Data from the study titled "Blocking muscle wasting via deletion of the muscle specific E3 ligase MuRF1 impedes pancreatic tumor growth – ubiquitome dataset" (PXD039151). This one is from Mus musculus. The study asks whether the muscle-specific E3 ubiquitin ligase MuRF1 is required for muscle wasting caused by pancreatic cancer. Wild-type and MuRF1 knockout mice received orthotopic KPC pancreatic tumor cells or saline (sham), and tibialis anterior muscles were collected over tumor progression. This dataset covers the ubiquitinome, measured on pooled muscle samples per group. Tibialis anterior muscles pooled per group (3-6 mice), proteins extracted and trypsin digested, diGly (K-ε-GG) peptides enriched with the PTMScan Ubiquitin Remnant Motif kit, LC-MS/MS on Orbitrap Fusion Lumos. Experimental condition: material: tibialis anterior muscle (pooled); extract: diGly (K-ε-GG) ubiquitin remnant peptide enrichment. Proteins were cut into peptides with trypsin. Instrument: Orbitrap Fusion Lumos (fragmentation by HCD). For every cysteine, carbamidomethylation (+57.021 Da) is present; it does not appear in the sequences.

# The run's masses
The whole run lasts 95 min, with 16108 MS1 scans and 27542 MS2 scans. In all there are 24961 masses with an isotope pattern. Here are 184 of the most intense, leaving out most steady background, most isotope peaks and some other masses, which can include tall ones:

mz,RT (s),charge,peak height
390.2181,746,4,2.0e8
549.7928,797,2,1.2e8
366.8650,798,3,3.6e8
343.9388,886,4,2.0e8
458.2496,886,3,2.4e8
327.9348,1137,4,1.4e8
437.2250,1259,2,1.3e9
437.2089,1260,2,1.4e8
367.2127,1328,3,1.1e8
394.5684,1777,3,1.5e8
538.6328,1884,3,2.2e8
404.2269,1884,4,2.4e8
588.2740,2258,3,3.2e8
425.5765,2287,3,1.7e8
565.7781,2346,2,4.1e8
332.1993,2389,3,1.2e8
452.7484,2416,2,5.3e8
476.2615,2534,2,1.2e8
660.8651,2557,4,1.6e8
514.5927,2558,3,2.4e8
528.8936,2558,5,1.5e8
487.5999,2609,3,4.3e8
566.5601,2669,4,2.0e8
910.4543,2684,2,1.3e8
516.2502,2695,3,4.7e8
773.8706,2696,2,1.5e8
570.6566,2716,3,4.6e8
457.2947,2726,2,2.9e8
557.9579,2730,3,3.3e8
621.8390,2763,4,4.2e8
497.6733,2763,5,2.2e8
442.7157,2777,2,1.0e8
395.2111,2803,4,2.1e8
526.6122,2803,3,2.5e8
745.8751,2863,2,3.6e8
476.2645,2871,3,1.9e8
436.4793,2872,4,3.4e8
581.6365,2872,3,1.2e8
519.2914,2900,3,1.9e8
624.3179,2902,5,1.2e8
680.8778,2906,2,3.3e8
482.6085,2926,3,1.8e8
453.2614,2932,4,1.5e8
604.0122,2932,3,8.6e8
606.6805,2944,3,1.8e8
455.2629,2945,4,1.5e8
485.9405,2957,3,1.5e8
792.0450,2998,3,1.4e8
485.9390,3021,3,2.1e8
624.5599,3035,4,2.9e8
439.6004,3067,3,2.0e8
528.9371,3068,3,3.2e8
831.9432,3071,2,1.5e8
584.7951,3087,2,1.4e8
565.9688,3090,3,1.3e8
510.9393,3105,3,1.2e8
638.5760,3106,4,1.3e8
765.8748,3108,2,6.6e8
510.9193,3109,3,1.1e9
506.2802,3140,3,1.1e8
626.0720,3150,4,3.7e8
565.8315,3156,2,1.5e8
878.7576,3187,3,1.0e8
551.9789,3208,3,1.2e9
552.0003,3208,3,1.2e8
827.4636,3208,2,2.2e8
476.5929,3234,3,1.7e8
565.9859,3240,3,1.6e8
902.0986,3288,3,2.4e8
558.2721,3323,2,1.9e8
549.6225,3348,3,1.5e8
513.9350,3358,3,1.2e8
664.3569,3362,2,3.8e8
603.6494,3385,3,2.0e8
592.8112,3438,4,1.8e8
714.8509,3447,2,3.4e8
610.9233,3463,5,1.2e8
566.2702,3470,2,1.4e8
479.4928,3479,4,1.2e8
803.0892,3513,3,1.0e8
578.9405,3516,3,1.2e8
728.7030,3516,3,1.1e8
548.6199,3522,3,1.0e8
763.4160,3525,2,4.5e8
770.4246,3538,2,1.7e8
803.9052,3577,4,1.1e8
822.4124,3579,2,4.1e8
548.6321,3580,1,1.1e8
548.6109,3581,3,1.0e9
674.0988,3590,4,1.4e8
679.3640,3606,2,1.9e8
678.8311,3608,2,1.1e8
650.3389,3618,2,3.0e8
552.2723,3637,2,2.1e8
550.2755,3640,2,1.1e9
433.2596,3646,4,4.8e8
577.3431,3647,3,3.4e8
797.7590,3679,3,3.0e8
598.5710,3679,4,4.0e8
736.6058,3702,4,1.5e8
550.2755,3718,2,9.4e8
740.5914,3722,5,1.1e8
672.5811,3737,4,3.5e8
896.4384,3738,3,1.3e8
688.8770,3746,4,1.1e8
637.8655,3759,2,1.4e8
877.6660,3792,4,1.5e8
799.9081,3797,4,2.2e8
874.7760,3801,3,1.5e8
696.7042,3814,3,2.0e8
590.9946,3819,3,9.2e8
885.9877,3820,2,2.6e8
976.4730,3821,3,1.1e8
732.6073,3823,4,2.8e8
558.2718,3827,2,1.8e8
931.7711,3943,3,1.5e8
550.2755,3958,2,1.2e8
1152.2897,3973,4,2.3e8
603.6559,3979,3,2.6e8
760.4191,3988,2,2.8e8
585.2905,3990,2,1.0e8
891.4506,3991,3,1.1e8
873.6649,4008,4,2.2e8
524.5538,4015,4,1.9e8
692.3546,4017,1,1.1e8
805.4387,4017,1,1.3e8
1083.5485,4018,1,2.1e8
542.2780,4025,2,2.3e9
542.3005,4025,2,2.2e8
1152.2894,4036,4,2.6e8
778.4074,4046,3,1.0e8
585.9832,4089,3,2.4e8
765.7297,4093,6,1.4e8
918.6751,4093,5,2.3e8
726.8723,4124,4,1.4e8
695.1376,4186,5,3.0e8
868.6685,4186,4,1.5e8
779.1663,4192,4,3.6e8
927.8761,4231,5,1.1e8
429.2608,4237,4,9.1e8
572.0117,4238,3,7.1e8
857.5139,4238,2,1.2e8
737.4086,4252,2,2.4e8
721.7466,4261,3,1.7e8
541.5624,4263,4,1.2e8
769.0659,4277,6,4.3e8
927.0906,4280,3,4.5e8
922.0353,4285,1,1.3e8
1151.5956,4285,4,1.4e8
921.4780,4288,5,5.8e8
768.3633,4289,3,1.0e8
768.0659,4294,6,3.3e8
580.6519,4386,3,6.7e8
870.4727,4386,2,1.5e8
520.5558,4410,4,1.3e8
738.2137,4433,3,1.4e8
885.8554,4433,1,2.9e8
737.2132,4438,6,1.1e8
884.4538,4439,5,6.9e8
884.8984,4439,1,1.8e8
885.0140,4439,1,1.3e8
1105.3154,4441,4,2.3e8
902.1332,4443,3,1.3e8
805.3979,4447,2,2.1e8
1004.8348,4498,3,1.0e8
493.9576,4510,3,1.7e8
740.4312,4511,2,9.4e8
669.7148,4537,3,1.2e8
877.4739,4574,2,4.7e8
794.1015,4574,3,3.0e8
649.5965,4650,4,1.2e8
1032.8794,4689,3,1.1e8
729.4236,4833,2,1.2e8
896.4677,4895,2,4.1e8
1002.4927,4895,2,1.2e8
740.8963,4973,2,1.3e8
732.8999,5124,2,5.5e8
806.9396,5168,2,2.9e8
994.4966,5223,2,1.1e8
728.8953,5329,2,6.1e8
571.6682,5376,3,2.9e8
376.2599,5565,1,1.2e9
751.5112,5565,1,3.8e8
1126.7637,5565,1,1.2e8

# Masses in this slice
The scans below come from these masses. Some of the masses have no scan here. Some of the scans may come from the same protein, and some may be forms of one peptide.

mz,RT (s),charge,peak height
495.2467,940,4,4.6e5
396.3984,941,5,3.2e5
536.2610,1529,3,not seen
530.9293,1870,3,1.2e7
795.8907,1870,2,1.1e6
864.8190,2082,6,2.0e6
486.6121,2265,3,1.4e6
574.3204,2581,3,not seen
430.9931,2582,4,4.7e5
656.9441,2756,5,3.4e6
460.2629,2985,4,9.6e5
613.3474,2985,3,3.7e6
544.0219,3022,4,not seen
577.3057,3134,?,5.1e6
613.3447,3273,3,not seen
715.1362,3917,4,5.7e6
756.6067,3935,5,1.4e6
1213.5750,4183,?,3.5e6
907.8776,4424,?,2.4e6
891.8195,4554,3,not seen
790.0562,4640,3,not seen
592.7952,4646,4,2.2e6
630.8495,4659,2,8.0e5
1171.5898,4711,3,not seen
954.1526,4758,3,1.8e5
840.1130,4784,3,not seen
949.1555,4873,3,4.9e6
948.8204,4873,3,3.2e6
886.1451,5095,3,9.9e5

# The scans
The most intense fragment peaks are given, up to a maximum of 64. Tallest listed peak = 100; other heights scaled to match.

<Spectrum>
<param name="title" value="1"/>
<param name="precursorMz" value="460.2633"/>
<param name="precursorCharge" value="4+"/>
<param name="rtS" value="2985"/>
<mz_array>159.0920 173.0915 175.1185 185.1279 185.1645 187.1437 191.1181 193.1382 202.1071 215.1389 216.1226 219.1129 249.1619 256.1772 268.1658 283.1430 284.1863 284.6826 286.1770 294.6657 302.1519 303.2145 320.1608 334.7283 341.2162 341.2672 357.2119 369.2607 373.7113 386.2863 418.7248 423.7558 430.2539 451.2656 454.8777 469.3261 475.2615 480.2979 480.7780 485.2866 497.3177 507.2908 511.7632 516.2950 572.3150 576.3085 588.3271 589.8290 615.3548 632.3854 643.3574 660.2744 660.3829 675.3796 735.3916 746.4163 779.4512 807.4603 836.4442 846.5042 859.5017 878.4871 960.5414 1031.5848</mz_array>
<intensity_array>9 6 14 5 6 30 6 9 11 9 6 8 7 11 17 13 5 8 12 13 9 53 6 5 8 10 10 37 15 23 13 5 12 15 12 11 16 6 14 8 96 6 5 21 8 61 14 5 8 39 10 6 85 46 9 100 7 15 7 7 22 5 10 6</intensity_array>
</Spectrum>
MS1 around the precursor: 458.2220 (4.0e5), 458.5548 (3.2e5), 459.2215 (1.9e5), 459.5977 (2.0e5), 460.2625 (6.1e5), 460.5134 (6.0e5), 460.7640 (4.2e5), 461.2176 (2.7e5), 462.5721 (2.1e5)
Possible sequences:
- RVIQYFATIAATGDLAK, 90%
Explained peaks:
int(TI-CO)	187.1437
int(FA-CO)	191.1181
int(TI)	215.1389
int(FA)	219.1129
b(4)^2+	249.1619
b(2)	256.1772
int(ATI-H2O)	268.1658
int(ATI)	286.1770
int(FAT-H2O)	302.1519
int(FAT)	320.1608
a(3)	341.2672
b(3)	369.2607
y(8)^2+	373.7113
y(9)^2+	430.2539
a(4)	469.3261
b(4)-NH3	480.2979
y(10)^2+	480.7780
b(4)	497.3177
y(11)-H2O^2+	507.2908
y(11)^2+	516.2950
y(12)^2+	589.8290
b(5)-NH3	643.3574
b(5)	660.3829
y(7)	675.3796
y(14)^2+	735.3916
y(8)	746.4163
b(6)	807.4603
y(9)	859.5017
b(7)	878.4871
y(10)	960.5414
y(11)	1031.5848

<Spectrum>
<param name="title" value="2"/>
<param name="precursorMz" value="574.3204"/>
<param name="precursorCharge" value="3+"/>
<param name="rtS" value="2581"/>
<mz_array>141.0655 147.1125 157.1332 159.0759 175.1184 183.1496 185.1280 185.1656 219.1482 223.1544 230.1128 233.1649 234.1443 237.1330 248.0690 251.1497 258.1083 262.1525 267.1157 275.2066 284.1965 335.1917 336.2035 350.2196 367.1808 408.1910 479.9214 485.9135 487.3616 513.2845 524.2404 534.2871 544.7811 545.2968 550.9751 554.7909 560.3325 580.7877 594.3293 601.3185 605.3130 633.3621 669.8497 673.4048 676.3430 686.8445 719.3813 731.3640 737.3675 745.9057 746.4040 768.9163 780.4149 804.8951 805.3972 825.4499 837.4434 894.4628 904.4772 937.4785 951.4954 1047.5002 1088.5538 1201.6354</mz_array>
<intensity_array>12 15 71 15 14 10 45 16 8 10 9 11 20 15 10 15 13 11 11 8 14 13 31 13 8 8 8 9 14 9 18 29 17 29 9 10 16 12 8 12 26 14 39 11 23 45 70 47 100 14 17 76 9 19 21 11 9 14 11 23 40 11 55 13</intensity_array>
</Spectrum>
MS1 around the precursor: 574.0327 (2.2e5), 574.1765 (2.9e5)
Possible sequences:
- ALVVHIHGGGFVAQTSK, 99%
Explained peaks:
y(1)	147.1125
a(2)	157.1332
b(2)	185.1280
int(HI-CO)	223.1544
int(QT)	230.1128
y(2)	234.1443
int(VH)	237.1330
int(HI)	251.1497
b(3)	284.1965
y(3)	335.1917
int(VVH)	336.2035
int(VHI)	350.2196
y(14)^3+	479.9214
y(5)	534.2871
y(11)^2+	544.7811
b(12)^2+	594.3293
y(12)^2+	601.3185
y(6)	633.3621
y(13)^2+	669.8497
y(14)^2+	719.3813
y(15)^2+	768.9163
y(7)	780.4149
y(16)^2+	825.4499
y(8)	837.4434
y(9)	894.4628
y(10)	951.4954
y(11)	1088.5538
y(12)	1201.6354

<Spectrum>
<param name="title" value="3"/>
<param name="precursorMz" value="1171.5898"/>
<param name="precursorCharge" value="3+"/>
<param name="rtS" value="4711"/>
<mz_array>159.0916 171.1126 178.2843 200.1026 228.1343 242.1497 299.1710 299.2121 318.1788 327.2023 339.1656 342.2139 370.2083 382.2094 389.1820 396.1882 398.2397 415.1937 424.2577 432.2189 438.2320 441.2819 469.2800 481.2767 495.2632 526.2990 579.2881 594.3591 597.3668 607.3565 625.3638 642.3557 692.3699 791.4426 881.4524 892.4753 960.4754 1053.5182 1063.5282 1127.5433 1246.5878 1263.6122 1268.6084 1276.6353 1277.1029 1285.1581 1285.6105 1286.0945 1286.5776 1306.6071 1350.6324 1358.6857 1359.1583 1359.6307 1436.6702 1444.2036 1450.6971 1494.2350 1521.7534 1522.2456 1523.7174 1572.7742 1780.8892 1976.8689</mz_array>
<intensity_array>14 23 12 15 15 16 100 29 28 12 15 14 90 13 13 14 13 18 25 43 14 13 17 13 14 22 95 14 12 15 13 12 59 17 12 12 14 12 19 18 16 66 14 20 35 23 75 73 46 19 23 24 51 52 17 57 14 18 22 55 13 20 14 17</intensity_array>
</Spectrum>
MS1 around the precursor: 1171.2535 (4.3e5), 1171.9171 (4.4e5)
Possible sequences: no peptide assigned

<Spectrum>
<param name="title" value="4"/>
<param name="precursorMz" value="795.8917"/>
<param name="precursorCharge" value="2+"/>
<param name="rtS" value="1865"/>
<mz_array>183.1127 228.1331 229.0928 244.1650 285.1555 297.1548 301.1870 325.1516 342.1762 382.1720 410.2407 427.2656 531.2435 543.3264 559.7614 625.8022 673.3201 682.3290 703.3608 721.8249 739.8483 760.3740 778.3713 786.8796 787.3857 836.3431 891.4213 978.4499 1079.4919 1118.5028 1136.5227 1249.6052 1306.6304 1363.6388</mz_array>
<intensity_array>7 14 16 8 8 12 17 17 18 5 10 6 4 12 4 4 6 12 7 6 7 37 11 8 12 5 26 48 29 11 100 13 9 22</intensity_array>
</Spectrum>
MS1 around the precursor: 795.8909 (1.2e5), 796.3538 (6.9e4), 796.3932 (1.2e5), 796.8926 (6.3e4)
Possible sequences:
- LNGGLGTSMGCK[GG]GPK, 99%
Explained peaks:
b(2)	228.1331
int(NGG)	229.0928
y(2)	244.1650
b(3)	285.1555
y(3)	301.1870
b(4)-NH3	325.1516
b(4)	342.1762
y(9)-H2O^2+	531.2435
y(4)	543.3264
y(10)-H2O^2+	559.7614
y(13)-H2O^2+	673.3201
y(13)^2+	682.3290
y(5)	703.3608
y(6)	760.3740
parent-H2O^2+	786.8796
parent-NH3^2+	787.3857
y(7)	891.4213
y(8)	978.4499
y(9)	1079.4919
y(10)-H2O	1118.5028
y(10)	1136.5227
y(11)	1249.6052
y(12)	1306.6304
y(13)	1363.6388

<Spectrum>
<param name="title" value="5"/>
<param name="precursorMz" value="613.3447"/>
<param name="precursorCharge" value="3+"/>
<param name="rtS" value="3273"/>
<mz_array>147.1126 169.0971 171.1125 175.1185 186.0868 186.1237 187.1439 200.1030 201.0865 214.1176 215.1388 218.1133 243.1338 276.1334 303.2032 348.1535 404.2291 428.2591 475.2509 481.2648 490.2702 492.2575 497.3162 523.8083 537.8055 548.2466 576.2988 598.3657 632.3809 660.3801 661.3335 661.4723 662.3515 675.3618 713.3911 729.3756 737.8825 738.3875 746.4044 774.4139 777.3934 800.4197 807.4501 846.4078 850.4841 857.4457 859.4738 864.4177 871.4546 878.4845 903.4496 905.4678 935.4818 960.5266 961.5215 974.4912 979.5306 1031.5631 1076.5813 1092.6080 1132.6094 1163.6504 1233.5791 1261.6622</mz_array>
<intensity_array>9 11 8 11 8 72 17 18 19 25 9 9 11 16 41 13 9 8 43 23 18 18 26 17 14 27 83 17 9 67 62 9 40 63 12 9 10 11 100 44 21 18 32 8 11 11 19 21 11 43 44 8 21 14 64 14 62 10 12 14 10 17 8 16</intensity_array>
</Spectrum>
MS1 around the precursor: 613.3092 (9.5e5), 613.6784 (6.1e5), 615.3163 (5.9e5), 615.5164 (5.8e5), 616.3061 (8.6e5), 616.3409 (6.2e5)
Same neutral mass as scan 1, in a different charge state, but 5 min later. Shared peaks include that scan's b(4), b(5), b(6), b(7), y(8), y(10) and y(11).
Possible sequences:
- RVIQYFATIAATGDLAK, 99%
Explained peaks:
y(1)	147.1126
int(TI-CO)	187.1439
int(TI)	215.1388
y(5)-H2O^2+	243.1338
b(6)^2+	404.2291
b(8)-H2O^2+	481.2648
b(8)^2+	490.2702
b(4)	497.3162
b(9)-H2O^2+	537.8055
a(5)	632.3809
b(5)	660.3801
y(13)-H2O^2+	662.3515
y(7)	675.3618
y(8)-NH3	729.3756
y(8)	746.4044
b(6)	807.4501
a(7)	850.4841
y(9)	859.4738
b(7)	878.4845
y(10)	960.5266
b(8)-H2O	961.5215
b(8)	979.5306
y(11)	1031.5631
b(9)	1092.6080
b(10)	1163.6504

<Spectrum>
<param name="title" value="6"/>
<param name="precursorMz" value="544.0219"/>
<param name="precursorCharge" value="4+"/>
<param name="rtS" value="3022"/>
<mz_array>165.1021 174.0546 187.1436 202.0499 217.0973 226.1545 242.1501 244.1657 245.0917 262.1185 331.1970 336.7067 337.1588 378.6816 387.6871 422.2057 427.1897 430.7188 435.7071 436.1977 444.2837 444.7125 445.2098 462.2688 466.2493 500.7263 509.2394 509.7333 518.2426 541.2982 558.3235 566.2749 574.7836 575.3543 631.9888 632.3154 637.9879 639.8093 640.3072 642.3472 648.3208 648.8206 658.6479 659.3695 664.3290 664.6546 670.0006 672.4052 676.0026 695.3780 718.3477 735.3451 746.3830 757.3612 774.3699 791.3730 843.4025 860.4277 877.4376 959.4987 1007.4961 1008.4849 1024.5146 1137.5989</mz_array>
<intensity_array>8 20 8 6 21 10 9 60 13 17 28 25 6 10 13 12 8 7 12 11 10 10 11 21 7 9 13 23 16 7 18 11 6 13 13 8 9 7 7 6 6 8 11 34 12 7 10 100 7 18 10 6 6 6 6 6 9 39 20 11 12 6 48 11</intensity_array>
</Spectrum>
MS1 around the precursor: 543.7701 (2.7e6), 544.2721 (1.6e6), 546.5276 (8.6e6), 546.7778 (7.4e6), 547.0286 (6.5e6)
Possible sequences:
- NCLVGENFTIKIADFGMSR via the M+1 peak, 35%
- anything else, 65%
Explained peaks:
y(4)-NH3^2+	217.0973
y(9)-NH3	1007.4961
y(9)	1024.5146
y(10)	1137.5989

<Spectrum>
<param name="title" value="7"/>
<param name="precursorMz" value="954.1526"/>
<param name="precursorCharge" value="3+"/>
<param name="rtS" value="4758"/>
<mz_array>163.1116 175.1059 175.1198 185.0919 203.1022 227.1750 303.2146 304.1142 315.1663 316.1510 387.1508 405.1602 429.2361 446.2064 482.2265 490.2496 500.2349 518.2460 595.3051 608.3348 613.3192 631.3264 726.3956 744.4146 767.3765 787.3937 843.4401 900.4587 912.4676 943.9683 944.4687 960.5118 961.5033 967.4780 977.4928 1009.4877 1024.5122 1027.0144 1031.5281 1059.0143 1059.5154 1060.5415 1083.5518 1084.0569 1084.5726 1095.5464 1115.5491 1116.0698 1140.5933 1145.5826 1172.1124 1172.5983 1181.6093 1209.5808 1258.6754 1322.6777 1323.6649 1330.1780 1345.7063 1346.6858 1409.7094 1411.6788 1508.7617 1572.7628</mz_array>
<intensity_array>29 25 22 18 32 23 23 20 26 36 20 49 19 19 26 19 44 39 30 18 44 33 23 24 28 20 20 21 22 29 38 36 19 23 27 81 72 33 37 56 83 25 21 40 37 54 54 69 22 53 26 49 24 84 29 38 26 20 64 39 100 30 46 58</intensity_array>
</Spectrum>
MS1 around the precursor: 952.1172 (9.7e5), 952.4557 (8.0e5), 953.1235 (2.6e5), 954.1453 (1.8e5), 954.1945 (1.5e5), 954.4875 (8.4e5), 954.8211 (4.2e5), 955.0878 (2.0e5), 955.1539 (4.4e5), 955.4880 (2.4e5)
Possible sequences:
- TTSDLLLVMSNLYSLNAGSLTM[Oxidation]SEKR, 99%
Explained peaks:
a(2)	175.1059
y(1)	175.1198
b(2)-H2O	185.0919
b(2)	203.1022
int(LL)	227.1750
y(2)	303.2146
int(TSD)	304.1142
int(SNL)	315.1663
int(SDL)	316.1510
b(4)-H2O	387.1508
b(4)	405.1602
int(SDLL)	429.2361
int(MSNL)	446.2064
a(5)	490.2496
b(5)-H2O	500.2349
b(5)	518.2460
b(6)-H2O	613.3192
b(6)	631.3264
b(7)-H2O	726.3956
b(7)	744.4146
y(6)	767.3765
y(15)^2+	843.4401
y(16)^2+	900.4587
y(17)^2+	943.9683
y(17)^2+ isotope	944.4687
y(9)-CH4SO	960.5118
y(8)	967.4780
y(18)-CH4SO^2+	977.4928
y(18)^2+	1009.4877
y(9)	1024.5122
y(19)^2+	1059.0143
y(19)^2+ isotope	1059.5154
y(10)	1095.5464
y(20)^2+	1115.5491
y(21)^2+	1172.1124
y(11)	1209.5808
y(12)-CH4SO	1258.6754
y(12)	1322.6777
y(13)-CH4SO	1345.7063
y(13)	1409.7094
y(14)-CH4SO	1508.7617
y(14)	1572.7628

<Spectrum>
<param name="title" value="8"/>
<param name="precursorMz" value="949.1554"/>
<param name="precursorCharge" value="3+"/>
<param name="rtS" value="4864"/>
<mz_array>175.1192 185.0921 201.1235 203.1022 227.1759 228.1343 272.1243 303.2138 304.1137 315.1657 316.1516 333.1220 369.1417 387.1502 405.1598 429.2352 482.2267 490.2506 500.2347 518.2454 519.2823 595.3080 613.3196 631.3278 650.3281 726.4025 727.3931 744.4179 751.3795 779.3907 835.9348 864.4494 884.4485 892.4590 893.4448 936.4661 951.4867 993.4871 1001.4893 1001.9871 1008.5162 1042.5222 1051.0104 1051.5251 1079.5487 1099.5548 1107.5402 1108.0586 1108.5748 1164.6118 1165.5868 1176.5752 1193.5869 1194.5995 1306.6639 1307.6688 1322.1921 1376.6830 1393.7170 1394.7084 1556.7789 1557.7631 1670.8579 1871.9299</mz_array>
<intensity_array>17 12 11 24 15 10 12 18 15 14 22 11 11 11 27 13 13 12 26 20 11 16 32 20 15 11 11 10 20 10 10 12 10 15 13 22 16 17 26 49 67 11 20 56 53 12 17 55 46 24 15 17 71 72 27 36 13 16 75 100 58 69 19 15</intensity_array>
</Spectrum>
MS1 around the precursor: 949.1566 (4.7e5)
Relative to scan 7, the neutral mass is about 14.99 Da lighter. Recurring here: that scan's b(2), b(4), b(5), b(6), b(7), y(1) and y(2). Moved by the same mass, divided by the ion's charge: scan 7's y(11) to 1194.5995, y(12) to 1307.6688, y(13) to 1394.7084, y(14) to 1557.7631, y(15)^2+ to 835.9348.
Possible sequences:
- TTSDLLLVMSNLYSLN[Deamidated]AGSLTMSEKR, 70%
- anything else, 30%
Explained peaks:
y(1)	175.1192
b(2)-H2O	185.0921
int(SL)	201.1235
b(2)	203.1022
int(LL)	227.1759
int(NL)	228.1343
b(3)-H2O	272.1243
y(2)	303.2138
int(TSD)	304.1137
int(SNL)	315.1657
int(SDL)	316.1516
int(MSN)	333.1220
b(4)-H2O	387.1502
b(4)	405.1598
int(SDLL)	429.2352
a(5)	490.2506
b(5)-H2O	500.2347
b(5)	518.2454
y(4)	519.2823
b(6)-H2O	613.3196
b(6)	631.3278
y(5)	650.3281
b(7)-H2O	726.4025
b(7)	744.4179
y(6)	751.3795
y(14)^2+	779.3907
y(15)^2+	835.9348
y(7)	864.4494
y(16)-NH3^2+	884.4485
y(17)^2+	936.4661
y(8)	951.4867
y(18)-NH3^2+	993.4871
y(18)^2+	1001.9871
y(9)	1008.5162
y(19)-H2O^2+	1042.5222
y(19)^2+	1051.5251
y(10)	1079.5487
y(20)-NH3^2+	1099.5548
y(20)^2+	1108.0586
y(21)^2+	1164.6118
y(11)-H2O	1176.5752
y(11)	1194.5995
y(12)	1307.6688
y(24)^2+	1322.1921
y(13)-H2O	1376.6830
y(13)	1394.7084
y(14)	1557.7631
y(15)	1670.8579
y(17)	1871.9299

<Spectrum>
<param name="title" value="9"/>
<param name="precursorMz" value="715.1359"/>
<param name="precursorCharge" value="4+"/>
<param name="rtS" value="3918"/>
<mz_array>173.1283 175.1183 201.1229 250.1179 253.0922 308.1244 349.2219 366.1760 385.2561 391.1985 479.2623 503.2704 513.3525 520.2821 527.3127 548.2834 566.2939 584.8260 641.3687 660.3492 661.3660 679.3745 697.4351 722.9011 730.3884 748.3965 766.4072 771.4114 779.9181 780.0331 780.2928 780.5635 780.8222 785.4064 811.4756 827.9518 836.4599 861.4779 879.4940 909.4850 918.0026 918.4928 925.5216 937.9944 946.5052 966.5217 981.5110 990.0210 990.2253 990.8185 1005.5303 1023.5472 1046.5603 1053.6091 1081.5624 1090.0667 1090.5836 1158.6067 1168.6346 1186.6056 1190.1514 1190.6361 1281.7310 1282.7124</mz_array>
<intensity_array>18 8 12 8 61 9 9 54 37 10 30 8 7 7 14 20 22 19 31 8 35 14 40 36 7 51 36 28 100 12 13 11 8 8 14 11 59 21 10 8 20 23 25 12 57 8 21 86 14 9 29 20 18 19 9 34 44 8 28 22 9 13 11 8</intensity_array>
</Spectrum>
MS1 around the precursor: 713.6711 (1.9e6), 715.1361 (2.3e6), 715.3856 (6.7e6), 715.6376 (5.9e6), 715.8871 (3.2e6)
Possible sequences:
- DHLLSISLSGYINYLDKNNPSKPLR, 99%
Explained peaks:
int(LS-CO)	173.1283
y(1)	175.1183
int(LS)	201.1229
b(2)	253.0922
int(SGY)	308.1244
y(6)^2+	349.2219
b(3)	366.1760
y(3)	385.2561
int(YIN)	391.1985
b(4)	479.2623
b(10)-H2O^2+	503.2704
y(4)	513.3525
y(13)^3+	520.2821
y(9)^2+	527.3127
b(5)-H2O	548.2834
b(5)	566.2939
y(10)^2+	584.8260
y(11)^2+	641.3687
y(17)^3+	660.3492
b(6)-H2O	661.3660
b(6)	679.3745
y(6)	697.4351
y(12)^2+	722.9011
b(7)-H2O	748.3965
b(7)	766.4072
y(13)-NH3^2+	771.4114
y(13)^2+	779.9181
y(7)	811.4756
y(14)-NH3^2+	827.9518
y(14)^2+	836.4599
b(8)-H2O	861.4779
b(8)	879.4940
y(15)-NH3^2+	909.4850
y(15)^2+	918.0026
y(8)	925.5216
y(16)-NH3^2+	937.9944
y(16)^2+	946.5052
b(9)	966.5217
y(17)-NH3^2+	981.5110
y(17)^2+	990.0210
b(10)-H2O	1005.5303
b(10)	1023.5472
y(18)^2+	1046.5603
y(9)	1053.6091
y(19)-NH3^2+	1081.5624
y(19)^2+	1090.0667
y(10)	1168.6346
b(11)	1186.6056
y(21)^2+	1190.1514
y(11)	1281.7310

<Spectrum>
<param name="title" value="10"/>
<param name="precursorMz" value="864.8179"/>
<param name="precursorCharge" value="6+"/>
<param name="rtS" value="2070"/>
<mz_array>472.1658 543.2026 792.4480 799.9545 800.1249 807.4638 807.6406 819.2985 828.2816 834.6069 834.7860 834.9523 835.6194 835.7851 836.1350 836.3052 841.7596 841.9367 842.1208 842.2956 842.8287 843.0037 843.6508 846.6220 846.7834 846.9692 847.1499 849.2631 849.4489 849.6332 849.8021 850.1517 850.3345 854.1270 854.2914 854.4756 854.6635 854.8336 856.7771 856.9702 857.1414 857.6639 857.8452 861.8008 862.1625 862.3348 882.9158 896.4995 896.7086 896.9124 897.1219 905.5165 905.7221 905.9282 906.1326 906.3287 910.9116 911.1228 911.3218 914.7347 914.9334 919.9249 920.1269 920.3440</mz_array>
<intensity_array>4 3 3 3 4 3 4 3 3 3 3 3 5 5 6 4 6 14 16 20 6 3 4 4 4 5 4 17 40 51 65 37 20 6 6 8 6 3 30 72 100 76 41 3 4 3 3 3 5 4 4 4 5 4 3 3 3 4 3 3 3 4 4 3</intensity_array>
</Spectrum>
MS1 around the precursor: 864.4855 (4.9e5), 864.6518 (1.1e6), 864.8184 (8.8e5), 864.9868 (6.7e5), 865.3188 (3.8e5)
Possible sequences: no reliable match

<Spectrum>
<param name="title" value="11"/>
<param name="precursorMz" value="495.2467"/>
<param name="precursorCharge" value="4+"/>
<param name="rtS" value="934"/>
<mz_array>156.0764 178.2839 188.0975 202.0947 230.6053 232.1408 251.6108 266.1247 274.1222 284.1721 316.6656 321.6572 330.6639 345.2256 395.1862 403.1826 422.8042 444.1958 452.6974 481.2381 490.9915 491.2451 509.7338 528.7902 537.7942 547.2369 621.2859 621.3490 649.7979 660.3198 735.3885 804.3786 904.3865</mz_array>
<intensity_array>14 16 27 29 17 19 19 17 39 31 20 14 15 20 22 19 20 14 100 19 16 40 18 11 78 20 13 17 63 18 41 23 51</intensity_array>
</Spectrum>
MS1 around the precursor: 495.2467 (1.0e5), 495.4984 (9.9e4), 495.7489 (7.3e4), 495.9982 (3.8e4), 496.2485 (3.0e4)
Possible sequences:
- HGAHGSLEDPK[GG]NVTHHK, 99%
Explained peaks:
b(4)^2+	202.0947
b(5)^2+	230.6053
b(3)	266.1247
b(6)^2+	274.1222
y(2)	284.1721
b(7)-H2O^2+	321.6572
b(7)^2+	330.6639
b(8)^2+	395.1862
b(4)	403.1826
b(9)^2+	452.6974
parent-NH3^4+	490.9915
y(8)-H2O^2+	528.7902
y(8)^2+	537.7942
b(6)	547.2369
y(5)	621.3490
b(7)	660.3198
y(6)	735.3885
b(9)	904.3865

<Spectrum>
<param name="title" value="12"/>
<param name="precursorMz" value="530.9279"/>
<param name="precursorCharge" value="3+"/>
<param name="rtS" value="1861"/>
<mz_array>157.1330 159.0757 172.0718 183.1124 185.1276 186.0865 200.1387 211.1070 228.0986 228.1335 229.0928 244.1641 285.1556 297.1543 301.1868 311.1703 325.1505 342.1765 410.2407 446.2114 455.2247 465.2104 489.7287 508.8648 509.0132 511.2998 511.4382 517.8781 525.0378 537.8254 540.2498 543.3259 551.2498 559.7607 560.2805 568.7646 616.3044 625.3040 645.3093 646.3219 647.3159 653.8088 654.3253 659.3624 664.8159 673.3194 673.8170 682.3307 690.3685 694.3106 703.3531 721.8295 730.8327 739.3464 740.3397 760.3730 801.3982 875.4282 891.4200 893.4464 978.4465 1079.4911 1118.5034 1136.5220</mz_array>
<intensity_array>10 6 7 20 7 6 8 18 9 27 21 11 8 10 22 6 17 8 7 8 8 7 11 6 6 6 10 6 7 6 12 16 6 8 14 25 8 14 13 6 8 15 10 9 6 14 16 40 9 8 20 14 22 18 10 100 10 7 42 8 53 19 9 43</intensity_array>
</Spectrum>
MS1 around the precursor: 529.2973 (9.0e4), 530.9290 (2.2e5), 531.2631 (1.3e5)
The same neutral mass as scan 4, in a different charge state and at about the same time. Shared peaks include that scan's y(4), y(5), y(6), y(7), y(8), y(9), y(10) and y(13)^2+.
Possible sequences:
- LNGGLGTSMGCK[GG]GPK, 99%
Explained peaks:
int(GT)	159.0757
int(NG)	172.0718
a(2)	200.1387
b(2)-NH3	211.1070
b(2)	228.1335
int(NGG)	229.0928
y(2)	244.1641
b(3)	285.1556
y(3)	301.1868
b(4)-NH3	325.1505
b(4)	342.1765
y(7)^2+	446.2114
y(8)^2+	489.7287
y(9)^2+	540.2498
y(4)	543.3259
y(10)-H2O^2+	559.7607
y(10)^2+	568.7646
y(11)-H2O^2+	616.3044
y(11)^2+	625.3040
y(12)-NH3^2+	645.3093
y(12)^2+	653.8088
y(13)-H2O^2+	673.3194
y(13)-NH3^2+	673.8170
y(13)^2+	682.3307
y(5)	703.3531
y(14)-NH3^2+	730.8327
y(14)^2+	739.3464
y(6)	760.3730
y(7)	891.4200
y(8)	978.4465
y(9)	1079.4911
y(10)-H2O	1118.5034
y(10)	1136.5220

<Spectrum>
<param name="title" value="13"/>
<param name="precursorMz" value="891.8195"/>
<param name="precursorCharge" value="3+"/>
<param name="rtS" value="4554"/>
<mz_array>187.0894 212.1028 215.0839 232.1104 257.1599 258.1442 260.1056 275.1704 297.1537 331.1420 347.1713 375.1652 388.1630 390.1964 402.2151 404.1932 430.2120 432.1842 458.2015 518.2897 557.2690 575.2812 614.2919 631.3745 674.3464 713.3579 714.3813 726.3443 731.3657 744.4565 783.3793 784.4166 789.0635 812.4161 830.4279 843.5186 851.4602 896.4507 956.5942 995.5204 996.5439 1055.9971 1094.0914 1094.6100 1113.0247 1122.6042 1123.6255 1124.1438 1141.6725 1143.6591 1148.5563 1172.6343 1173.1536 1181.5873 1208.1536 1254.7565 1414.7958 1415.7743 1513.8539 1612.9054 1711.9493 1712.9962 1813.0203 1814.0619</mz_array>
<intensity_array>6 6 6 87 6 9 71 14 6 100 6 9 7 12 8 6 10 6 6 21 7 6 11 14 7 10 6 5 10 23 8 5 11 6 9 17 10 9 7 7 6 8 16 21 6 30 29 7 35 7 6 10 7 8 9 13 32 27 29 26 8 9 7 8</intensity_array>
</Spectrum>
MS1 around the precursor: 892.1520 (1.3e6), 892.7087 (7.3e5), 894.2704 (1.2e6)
Possible sequences:
- CVAVGPGGYTVVVCIGQIVLLKDQK, 99%
Explained peaks:
y(3)-NH3^2+	187.0894
int(GPG)	212.1028
a(2)	232.1104
y(2)-H2O	257.1599
y(2)-NH3	258.1442
b(2)	260.1056
y(2)	275.1704
b(3)	331.1420
int(PGGY)	375.1652
y(3)	390.1964
a(4)	402.2151
b(4)	430.2120
y(4)	518.2897
int(PGGYTV)	575.2812
y(5)	631.3745
y(6)	744.4565
y(7)	843.5186
y(8)	956.5942
y(20)^2+	1094.0914
y(21)^2+	1122.6042
y(10)	1141.6725
y(11)	1254.7565
y(12)	1414.7958
y(13)	1513.8539
y(14)	1612.9054
y(16)	1813.0203

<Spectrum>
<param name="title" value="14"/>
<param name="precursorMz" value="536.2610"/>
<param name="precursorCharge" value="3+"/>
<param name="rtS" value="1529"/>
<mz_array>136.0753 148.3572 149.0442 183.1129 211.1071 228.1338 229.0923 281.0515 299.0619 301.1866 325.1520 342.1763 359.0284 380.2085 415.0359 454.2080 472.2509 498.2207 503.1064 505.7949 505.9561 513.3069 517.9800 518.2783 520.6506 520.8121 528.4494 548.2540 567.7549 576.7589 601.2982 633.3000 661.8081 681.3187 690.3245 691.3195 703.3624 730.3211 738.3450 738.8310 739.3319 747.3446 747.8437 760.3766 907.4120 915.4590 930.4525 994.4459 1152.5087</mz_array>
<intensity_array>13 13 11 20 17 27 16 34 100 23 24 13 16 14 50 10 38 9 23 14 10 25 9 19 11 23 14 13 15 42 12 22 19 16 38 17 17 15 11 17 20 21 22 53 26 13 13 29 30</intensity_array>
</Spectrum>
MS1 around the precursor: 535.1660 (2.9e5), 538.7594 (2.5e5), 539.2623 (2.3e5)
Compared with scan 4, the neutral mass is about 15.99 Da heavier. Recurring here: that scan's b(2), b(4), y(3), y(5) and y(6). Moved by the same mass, divided by the ion's charge: scan 4's y(7) to 907.4120, y(8) to 994.4459, y(10) to 1152.5087, y(13)^2+ to 690.3245.
Possible sequences:
- LNGGLGTSM[Oxidation]GCK[GG]GPK, 55%
- LNGGLGTSM[Oxidation]GCKGPK[GG], 40%
Explained peaks (top candidate):
b(2)-NH3	211.1071
b(2)	228.1338
int(NGG)	229.0923
y(3)	301.1866
b(4)-NH3	325.1520
b(4)	342.1763
y(7)^2+	454.2080
y(9)^2+	548.2540
y(10)-H2O^2+	567.7549
y(10)^2+	576.7589
y(11)-CH4SO^2+	601.2982
y(11)^2+	633.3000
y(12)^2+	661.8081
y(13)-H2O^2+	681.3187
y(13)^2+	690.3245
y(5)	703.3624
y(14)-H2O^2+	738.3450
y(14)-NH3^2+	738.8310
y(14)-NH3^2+ isotope	739.3319
y(14)^2+	747.3446
y(14)^2+ isotope	747.8437
y(6)	760.3766
y(7)	907.4120
y(8)	994.4459
y(10)	1152.5087

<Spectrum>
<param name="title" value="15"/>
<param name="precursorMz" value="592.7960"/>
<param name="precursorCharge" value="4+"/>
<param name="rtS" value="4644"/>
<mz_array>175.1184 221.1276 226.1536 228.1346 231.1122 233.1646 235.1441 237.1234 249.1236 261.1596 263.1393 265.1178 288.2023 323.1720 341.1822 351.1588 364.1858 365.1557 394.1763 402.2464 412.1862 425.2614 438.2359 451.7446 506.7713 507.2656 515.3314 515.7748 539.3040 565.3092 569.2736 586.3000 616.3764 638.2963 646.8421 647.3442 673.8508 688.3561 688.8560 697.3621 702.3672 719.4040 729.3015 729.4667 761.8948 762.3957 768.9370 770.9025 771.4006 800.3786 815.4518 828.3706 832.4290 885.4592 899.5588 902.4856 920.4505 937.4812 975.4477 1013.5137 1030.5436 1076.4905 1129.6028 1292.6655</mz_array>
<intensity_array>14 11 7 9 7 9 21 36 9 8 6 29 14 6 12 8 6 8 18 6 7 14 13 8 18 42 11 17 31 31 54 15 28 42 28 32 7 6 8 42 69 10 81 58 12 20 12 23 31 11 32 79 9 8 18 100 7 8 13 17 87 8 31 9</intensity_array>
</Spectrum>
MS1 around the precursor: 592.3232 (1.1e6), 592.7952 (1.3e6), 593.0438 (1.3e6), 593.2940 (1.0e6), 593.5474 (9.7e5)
Possible sequences:
- KPDPMCVFTYVQSLYNHLR, 99%
Explained peaks:
y(1)	175.1184
int(FT-CO)	221.1276
b(2)	226.1536
int(VQ)	228.1346
int(FT-H2O)	231.1122
int(YV-CO)	235.1441
int(TY-CO)	237.1234
int(FT)	249.1236
int(YV)	263.1393
int(TY)	265.1178
y(2)	288.2023
b(3)-H2O	323.1720
b(3)	341.1822
int(TYV)	364.1858
b(6)^2+	365.1557
int(FTY-H2O)	394.1763
int(FTY)	412.1862
y(3)	425.2614
b(4)	438.2359
y(7)^2+	451.7446
y(8)-H2O^2+	506.7713
y(8)-NH3^2+	507.2656
y(8)^2+	515.7748
y(4)	539.3040
y(9)^2+	565.3092
b(5)	569.2736
y(10)^2+	646.8421
y(10)^2+ isotope	647.3442
y(11)-H2O^2+	688.3561
y(11)-NH3^2+	688.8560
y(11)^2+	697.3621
y(5)	702.3672
b(6)	729.3015
y(12)-H2O^2+	761.8948
y(12)-H2O^2+ isotope	762.3957
y(12)^2+	770.9025
y(12)^2+ isotope	771.4006
a(7)	800.3786
y(6)	815.4518
b(7)	828.3706
y(7)-NH3	885.4592
y(7)	902.4856
b(8)	975.4477
y(8)-NH3	1013.5137
y(8)	1030.5436
b(9)	1076.4905
y(9)	1129.6028
y(10)	1292.6655

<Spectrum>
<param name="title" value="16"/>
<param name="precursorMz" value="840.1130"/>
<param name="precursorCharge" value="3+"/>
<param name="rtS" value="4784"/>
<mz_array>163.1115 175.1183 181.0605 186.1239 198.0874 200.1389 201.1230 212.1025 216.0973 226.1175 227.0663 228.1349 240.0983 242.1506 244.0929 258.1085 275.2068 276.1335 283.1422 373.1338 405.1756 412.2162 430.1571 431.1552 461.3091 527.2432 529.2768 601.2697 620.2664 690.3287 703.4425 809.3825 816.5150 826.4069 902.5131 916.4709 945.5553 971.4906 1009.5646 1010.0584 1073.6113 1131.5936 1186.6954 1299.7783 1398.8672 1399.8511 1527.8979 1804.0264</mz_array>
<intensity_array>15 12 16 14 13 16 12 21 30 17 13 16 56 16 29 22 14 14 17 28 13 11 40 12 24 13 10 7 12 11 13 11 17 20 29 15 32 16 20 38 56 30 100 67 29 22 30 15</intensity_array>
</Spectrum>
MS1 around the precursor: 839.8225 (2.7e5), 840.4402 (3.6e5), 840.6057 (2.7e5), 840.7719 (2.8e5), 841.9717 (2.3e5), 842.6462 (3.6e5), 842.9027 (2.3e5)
Possible sequences:
- [Acetyl]-SQDGASQFQEVILQELELSVKK, 90%
Explained peaks:
int(SQ-H2O)	198.0874
int(LS)	201.1230
int(SQ)	216.0973
b(2)-H2O	240.0983
int(LQ)	242.1506
int(QD)	244.0929
b(2)	258.1085
y(2)	275.2068
int(QF)	276.1335
b(3)	373.1338
int(FQE)	405.1756
b(4)	430.1571
y(4)	461.3091
y(6)	703.4425
y(7)	816.5150
y(8)	945.5553
y(17)^2+	1009.5646
y(17)^2+ isotope	1010.0584
y(9)	1073.6113
y(10)	1186.6954
y(11)	1299.7783
y(12)	1398.8672
y(13)	1527.8979

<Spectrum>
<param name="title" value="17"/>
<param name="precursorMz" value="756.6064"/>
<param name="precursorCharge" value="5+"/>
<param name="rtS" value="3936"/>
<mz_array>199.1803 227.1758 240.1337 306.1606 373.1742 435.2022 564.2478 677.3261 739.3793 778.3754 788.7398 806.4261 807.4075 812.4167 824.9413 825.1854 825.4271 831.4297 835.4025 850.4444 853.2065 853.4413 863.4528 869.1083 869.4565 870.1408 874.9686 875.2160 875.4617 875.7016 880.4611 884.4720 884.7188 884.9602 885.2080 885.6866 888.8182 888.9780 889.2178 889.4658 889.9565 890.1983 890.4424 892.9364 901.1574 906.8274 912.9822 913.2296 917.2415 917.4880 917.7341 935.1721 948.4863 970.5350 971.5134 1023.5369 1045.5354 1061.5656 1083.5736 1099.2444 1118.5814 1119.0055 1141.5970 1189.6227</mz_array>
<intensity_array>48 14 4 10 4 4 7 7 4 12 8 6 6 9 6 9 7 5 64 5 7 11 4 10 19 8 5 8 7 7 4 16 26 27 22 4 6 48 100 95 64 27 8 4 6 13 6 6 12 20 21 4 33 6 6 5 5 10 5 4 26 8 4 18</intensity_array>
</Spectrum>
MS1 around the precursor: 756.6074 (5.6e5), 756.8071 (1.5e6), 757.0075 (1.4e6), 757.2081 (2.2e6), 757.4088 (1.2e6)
Possible sequences:
- LLASIDIDHTQYKFGHTKVFFKAGLLGTLEEMR, 90%
Explained peaks:
a(2)	199.1803
b(2)	227.1758
y(2)	306.1606
y(3)	435.2022
y(4)	564.2478
y(5)	677.3261
y(6)	778.3754
y(14)^2+	806.4261
y(7)	835.4025
b(24)^3+	906.8274
y(8)	948.4863
y(17)^2+	970.5350
y(9)	1061.5656
y(10)	1118.5814
y(11)	1189.6227

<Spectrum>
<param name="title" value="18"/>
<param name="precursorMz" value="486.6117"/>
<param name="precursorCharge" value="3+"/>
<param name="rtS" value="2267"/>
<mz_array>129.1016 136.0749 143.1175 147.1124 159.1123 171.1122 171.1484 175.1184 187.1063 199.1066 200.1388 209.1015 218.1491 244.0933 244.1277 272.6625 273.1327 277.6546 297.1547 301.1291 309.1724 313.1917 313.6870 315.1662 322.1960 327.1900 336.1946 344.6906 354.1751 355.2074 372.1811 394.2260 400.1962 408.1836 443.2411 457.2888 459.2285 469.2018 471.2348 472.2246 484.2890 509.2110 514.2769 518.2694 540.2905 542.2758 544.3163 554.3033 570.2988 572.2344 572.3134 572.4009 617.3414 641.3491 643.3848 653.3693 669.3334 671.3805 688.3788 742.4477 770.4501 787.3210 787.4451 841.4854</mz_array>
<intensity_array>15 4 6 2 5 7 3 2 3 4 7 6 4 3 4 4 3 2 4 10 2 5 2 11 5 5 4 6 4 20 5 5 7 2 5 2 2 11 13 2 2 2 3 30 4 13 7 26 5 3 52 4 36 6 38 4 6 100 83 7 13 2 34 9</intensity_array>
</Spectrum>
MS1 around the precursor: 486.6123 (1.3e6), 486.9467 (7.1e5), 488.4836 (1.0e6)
Possible sequences:
- GRGTLSVVAVYHAK, 98%
Explained peaks:
y(1)-H2O	129.1016
imm Y	136.0749
int(VA-CO)	143.1175
y(1)	147.1124
int(SV-CO)	159.1123
int(VA)	171.1122
int(SV)	187.1063
y(2)-H2O	200.1388
int(HA)	209.1015
y(2)	218.1491
int(YH-CO)	273.1327
b(6)-H2O^2+	277.6546
int(YH)	301.1291
y(5)^2+	309.1724
b(7)-H2O^2+	327.1900
b(7)^2+	336.1946
y(6)^2+	344.6906
y(3)	355.2074
y(7)^2+	394.2260
int(VYH)	400.1962
int(AVYH)	471.2348
y(4)	518.2694
a(6)	544.3163
b(6)-H2O	554.3033
b(6)	572.3134
y(5)	617.3414
a(7)	643.3848
b(7)-H2O	653.3693
b(7)	671.3805
y(6)	688.3788
b(8)	770.4501
y(7)	787.4451
b(9)	841.4854

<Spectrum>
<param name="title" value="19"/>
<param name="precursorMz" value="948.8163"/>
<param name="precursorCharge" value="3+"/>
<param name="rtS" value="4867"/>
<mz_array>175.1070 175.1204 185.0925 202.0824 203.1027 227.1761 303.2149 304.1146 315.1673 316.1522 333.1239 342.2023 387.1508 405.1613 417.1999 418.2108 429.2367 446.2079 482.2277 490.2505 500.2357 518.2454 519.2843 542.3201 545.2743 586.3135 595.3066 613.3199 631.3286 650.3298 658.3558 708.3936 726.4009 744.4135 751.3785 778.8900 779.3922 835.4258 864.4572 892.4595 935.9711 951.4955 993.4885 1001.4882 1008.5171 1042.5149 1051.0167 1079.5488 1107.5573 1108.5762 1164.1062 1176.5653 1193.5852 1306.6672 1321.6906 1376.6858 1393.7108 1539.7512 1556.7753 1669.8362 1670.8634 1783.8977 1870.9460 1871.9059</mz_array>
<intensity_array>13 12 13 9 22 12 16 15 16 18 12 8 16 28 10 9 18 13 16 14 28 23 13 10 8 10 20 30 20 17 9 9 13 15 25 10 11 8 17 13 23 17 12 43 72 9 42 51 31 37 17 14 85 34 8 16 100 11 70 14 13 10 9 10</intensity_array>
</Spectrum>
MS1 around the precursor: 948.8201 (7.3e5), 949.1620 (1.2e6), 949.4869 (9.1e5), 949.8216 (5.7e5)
Compared with scan 7, this peptide measures about 16.01 Da lighter. Recurring here: that scan's b(2), b(4), b(5), b(6), b(7), y(1) and y(2). Moved by the same mass: scan 7's y(6) to 751.3785, y(9) to 1008.5171, y(10) to 1079.5488, y(11) to 1193.5852, y(12) to 1306.6672.
Possible sequences:
- TTSDLLLVMSNLYSLNAGSLTMSEKR, 90%
Explained peaks:
a(2)	175.1070
y(1)	175.1204
b(2)-H2O	185.0925
int(SN)	202.0824
b(2)	203.1027
int(LL)	227.1761
y(2)	303.2149
int(TSD)	304.1146
int(SNL)	315.1673
int(SDL)	316.1522
int(MSN)	333.1239
int(DLL)	342.2023
b(4)-H2O	387.1508
b(4)	405.1613
int(TSDL)	417.1999
int(SDLL)	429.2367
int(MSNL)	446.2079
a(5)	490.2505
b(5)-H2O	500.2357
b(5)	518.2454
y(4)	519.2843
b(6)-H2O	613.3199
b(6)	631.3286
y(5)	650.3298
b(7)-H2O	726.4009
b(7)	744.4135
y(6)	751.3785
y(14)^2+	778.8900
y(14)^2+ isotope	779.3922
y(15)^2+	835.4258
y(7)	864.4572
y(16)^2+	892.4595
y(17)^2+	935.9711
y(8)	951.4955
y(18)^2+	1001.4882
y(9)	1008.5171
y(19)-NH3^2+	1042.5149
y(19)^2+	1051.0167
y(10)	1079.5488
y(20)^2+	1107.5573
y(21)^2+	1164.1062
y(11)-NH3	1176.5653
y(11)	1193.5852
y(12)	1306.6672
y(24)^2+	1321.6906
y(13)-NH3	1376.6858
y(13)	1393.7108
y(14)-NH3	1539.7512
y(14)	1556.7753
y(15)	1669.8362
y(16)	1783.8977
y(17)	1870.9460

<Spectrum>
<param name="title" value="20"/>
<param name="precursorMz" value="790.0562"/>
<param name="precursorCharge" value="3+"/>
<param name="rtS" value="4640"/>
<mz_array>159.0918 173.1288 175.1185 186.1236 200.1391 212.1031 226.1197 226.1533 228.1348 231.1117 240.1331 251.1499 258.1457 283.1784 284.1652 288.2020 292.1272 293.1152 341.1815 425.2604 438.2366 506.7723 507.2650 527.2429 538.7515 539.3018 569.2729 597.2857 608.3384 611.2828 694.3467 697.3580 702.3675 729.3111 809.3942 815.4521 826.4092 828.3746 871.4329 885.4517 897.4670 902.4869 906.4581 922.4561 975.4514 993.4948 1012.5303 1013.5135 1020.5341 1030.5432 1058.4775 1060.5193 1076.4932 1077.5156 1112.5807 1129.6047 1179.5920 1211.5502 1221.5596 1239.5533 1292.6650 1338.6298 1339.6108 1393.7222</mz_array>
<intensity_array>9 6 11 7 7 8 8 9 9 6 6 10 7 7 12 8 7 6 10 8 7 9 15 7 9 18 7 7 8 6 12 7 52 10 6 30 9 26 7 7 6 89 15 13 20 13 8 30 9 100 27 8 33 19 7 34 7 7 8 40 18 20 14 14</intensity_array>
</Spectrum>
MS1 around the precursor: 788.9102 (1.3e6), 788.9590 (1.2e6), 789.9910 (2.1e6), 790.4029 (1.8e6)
The same neutral mass as scan 15, at another charge and at about the same time. The peaks in common include that scan's y(4), y(5), y(6), y(7), y(8), y(9), y(10) and y(11)^2+.
Possible sequences:
- KPDPMCVFTYVQSLYNHLR, 99%
Explained peaks:
y(1)	175.1185
int(VQ-CO)	200.1391
b(2)	226.1533
int(VQ)	228.1348
int(HL)	251.1499
y(2)	288.2020
b(3)	341.1815
y(3)	425.2604
b(4)	438.2366
y(8)-H2O^2+	506.7723
y(8)-NH3^2+	507.2650
b(9)^2+	538.7515
y(4)	539.3018
b(5)	569.2729
b(10)-H2O^2+	611.2828
y(11)^2+	697.3580
y(5)	702.3675
b(6)	729.3111
y(6)	815.4521
b(7)	828.3746
y(7)-NH3	885.4517
y(7)	902.4869
b(8)	975.4514
y(8)-H2O	1012.5303
y(8)-NH3	1013.5135
y(8)	1030.5432
b(9)-H2O	1058.4775
b(9)	1076.4932
y(9)-NH3	1112.5807
y(9)	1129.6047
a(10)	1211.5502
b(10)-H2O	1221.5596
b(10)	1239.5533
y(10)	1292.6650
b(11)	1338.6298
y(11)	1393.7222
Likely also present: LKGYTSWAIGLSVADLAESIM[Oxidation]K (3+, m/z 790.42): y(6) 694.3467, y(8) 922.4561, y(9) 993.4948, y(11) 1179.5920

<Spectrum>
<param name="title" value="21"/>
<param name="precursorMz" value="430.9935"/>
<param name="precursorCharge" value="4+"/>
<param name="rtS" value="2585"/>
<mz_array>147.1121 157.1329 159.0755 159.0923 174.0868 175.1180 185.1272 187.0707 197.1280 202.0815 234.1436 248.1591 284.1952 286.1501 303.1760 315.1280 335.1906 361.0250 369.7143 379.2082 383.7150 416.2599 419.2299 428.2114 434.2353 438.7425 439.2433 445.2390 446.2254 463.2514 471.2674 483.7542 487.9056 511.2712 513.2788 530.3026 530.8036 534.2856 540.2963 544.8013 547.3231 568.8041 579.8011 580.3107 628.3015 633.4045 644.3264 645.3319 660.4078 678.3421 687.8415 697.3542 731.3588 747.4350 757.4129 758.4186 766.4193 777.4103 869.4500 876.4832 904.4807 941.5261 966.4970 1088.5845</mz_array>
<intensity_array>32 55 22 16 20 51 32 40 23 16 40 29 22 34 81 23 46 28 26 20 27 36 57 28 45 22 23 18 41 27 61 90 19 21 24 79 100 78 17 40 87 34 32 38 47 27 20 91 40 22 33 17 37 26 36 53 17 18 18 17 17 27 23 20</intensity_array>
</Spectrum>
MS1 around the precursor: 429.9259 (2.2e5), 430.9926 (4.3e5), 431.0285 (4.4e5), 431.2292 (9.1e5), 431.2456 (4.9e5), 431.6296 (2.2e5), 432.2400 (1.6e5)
The same neutral mass as scan 2, at another charge and at about the same time. Shared peaks include scan 2's b(2), b(3), y(1), y(2), y(3) and y(5).
Possible sequences:
- ALVVHIHGGGFVAQTSK, 99%
Explained peaks:
y(1)	147.1121
a(2)	157.1329
y(3)-H2O^2+	159.0923
b(2)	185.1272
y(2)	234.1436
b(3)	284.1952
y(3)	335.1906
y(4)-H2O	445.2390
y(4)-NH3	446.2254
y(4)	463.2514
b(10)^2+	471.2674
y(5)	534.2856
b(11)^2+	544.8013
b(6)	633.4045
b(10)	941.5261
b(11)	1088.5845
Likely also present: KKHADSVAELGEQIDNLQR (5+, m/z 431.03): y(1) 175.1180, y(2) 303.1760, y(3) 416.2599, y(4) 530.3026, y(5) 645.3319, b(7) 766.4193, b(9) 966.4970

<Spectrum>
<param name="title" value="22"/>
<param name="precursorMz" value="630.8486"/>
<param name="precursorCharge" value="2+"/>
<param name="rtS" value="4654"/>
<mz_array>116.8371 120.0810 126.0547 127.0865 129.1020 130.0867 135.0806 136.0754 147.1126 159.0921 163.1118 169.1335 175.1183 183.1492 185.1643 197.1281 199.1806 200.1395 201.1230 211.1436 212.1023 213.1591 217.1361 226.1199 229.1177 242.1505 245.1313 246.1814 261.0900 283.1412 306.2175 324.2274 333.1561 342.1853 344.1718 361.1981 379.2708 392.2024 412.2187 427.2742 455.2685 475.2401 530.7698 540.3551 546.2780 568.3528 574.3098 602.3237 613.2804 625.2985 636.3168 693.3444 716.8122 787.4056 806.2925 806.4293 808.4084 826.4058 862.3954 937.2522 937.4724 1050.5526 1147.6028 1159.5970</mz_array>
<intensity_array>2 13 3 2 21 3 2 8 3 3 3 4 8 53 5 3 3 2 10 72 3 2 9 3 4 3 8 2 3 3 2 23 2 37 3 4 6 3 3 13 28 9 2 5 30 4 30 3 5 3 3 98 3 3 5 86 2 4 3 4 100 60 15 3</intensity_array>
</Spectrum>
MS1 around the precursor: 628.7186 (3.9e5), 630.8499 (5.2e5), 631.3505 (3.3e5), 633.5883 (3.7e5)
Possible sequences:
- LPLMIFANWR, 99%
Explained peaks:
imm F	120.0810
imm W	159.0921
y(1)	175.1183
a(2)	183.1492
b(2)	211.1436
int(LM-CO)	217.1361
int(LM)	245.1313
b(3)-H2O	306.2175
b(3)	324.2274
int(FAN)	333.1561
int(PLM)	342.1853
y(2)-NH3	344.1718
y(2)	361.1981
int(MIF)	392.2024
a(4)	427.2742
b(4)	455.2685
y(3)	475.2401
a(5)	540.3551
y(4)	546.2780
b(5)	568.3528
y(9)^2+	574.3098
y(5)	693.3444
y(6)	806.4293
y(7)	937.4724
y(8)	1050.5526
y(9)	1147.6028

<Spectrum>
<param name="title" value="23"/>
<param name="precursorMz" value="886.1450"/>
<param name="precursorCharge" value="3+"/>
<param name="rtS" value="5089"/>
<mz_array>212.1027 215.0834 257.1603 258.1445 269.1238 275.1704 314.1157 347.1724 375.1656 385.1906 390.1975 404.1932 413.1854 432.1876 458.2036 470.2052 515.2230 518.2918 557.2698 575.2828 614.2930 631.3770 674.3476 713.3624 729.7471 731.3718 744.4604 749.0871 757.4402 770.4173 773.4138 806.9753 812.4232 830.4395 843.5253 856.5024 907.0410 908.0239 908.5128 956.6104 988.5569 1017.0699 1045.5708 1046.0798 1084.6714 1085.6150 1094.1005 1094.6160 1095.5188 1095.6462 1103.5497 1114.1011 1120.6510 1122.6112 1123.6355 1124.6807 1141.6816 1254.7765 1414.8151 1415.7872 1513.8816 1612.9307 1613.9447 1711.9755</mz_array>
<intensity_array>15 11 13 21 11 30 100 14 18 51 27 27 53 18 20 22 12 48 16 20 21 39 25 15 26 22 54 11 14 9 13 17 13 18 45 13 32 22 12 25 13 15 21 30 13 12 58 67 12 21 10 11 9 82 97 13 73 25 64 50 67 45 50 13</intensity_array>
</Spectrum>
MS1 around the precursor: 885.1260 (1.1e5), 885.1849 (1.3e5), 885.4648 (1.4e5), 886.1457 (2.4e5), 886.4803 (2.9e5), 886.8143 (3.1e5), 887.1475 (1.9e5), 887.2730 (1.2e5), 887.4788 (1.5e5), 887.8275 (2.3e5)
Possible sequences: unassigned

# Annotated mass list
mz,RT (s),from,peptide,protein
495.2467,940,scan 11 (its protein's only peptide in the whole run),HGAHGSLEDPK[GG]NVTHHK,Ubac1 (rests on one peptide)
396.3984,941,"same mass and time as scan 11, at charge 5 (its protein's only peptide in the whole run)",HGAHGSLEDPK[GG]NVTHHK,Ubac1 (rests on one peptide)
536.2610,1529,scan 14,LNGGLGTSM[Oxidation]GCK[GG]GPK (site uncertain),Ugp2
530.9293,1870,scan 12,LNGGLGTSMGCK[GG]GPK,Ugp2
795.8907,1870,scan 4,LNGGLGTSMGCK[GG]GPK,Ugp2
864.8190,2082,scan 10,unlabelled,-
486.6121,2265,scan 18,GRGTLSVVAVYHAK,C3
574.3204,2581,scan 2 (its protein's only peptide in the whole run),ALVVHIHGGGFVAQTSK,Lipe (rests on one peptide)
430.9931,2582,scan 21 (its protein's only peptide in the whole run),ALVVHIHGGGFVAQTSK,Lipe (rests on one peptide)
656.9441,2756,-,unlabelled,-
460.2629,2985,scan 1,RVIQYFATIAATGDLAK,Myh3
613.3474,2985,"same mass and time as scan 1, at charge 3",RVIQYFATIAATGDLAK,Myh3
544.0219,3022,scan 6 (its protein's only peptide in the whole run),NCLVGENFTIKIADFGMSR via the M+1 peak (only a guess),"Ddr1, if the peptide is right (rests on one peptide)"
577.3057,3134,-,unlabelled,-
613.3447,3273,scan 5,RVIQYFATIAATGDLAK,Myh3
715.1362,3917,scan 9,DHLLSISLSGYINYLDKNNPSKPLR,Wdr1
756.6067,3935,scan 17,LLASIDIDHTQYKFGHTKVFFKAGLLGTLEEMR,Myh3
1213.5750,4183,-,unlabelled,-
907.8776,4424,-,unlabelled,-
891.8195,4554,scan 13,CVAVGPGGYTVVVCIGQIVLLKDQK,Wdr1
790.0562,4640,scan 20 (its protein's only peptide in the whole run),KPDPMCVFTYVQSLYNHLR,Smtnl2 (rests on one peptide)
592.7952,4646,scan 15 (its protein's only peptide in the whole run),KPDPMCVFTYVQSLYNHLR,Smtnl2 (rests on one peptide)
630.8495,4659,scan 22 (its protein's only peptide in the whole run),LPLMIFANWR,Acacb (rests on one peptide)
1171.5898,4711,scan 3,unlabelled,-
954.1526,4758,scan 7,TTSDLLLVMSNLYSLNAGSLTM[Oxidation]SEKR,Ugp2
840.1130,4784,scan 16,[Acetyl]-SQDGASQFQEVILQELELSVKK,Ugp2
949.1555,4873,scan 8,TTSDLLLVMSNLYSLN[Deamidated]AGSLTMSEKR (uncertain),"Ugp2, if the peptide is right"
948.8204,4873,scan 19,TTSDLLLVMSNLYSLNAGSLTMSEKR,Ugp2
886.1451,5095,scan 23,unlabelled,-

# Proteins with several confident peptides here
- Scans 1, 5 and 17: 2 peptides of Myosin-3 (Myh3, P13541). These scans cover residues 191-207 and 746-778 of its 1940 residues.
- Scans 4, 7, 12, 14, 16 and 19: 3 peptides of UTP--glucose-1-phosphate uridylyltransferase (Ugp2, Q91ZJ5). These scans cover residues 13-34, 113-127 and 397-422 of its 508 residues. Scan 8 may belong here too.
- Scans 9 and 13: 2 peptides of WD repeat-containing protein 1 (Wdr1, O88342). These scans cover residues 290-314 and 412-436 of its 606 residues.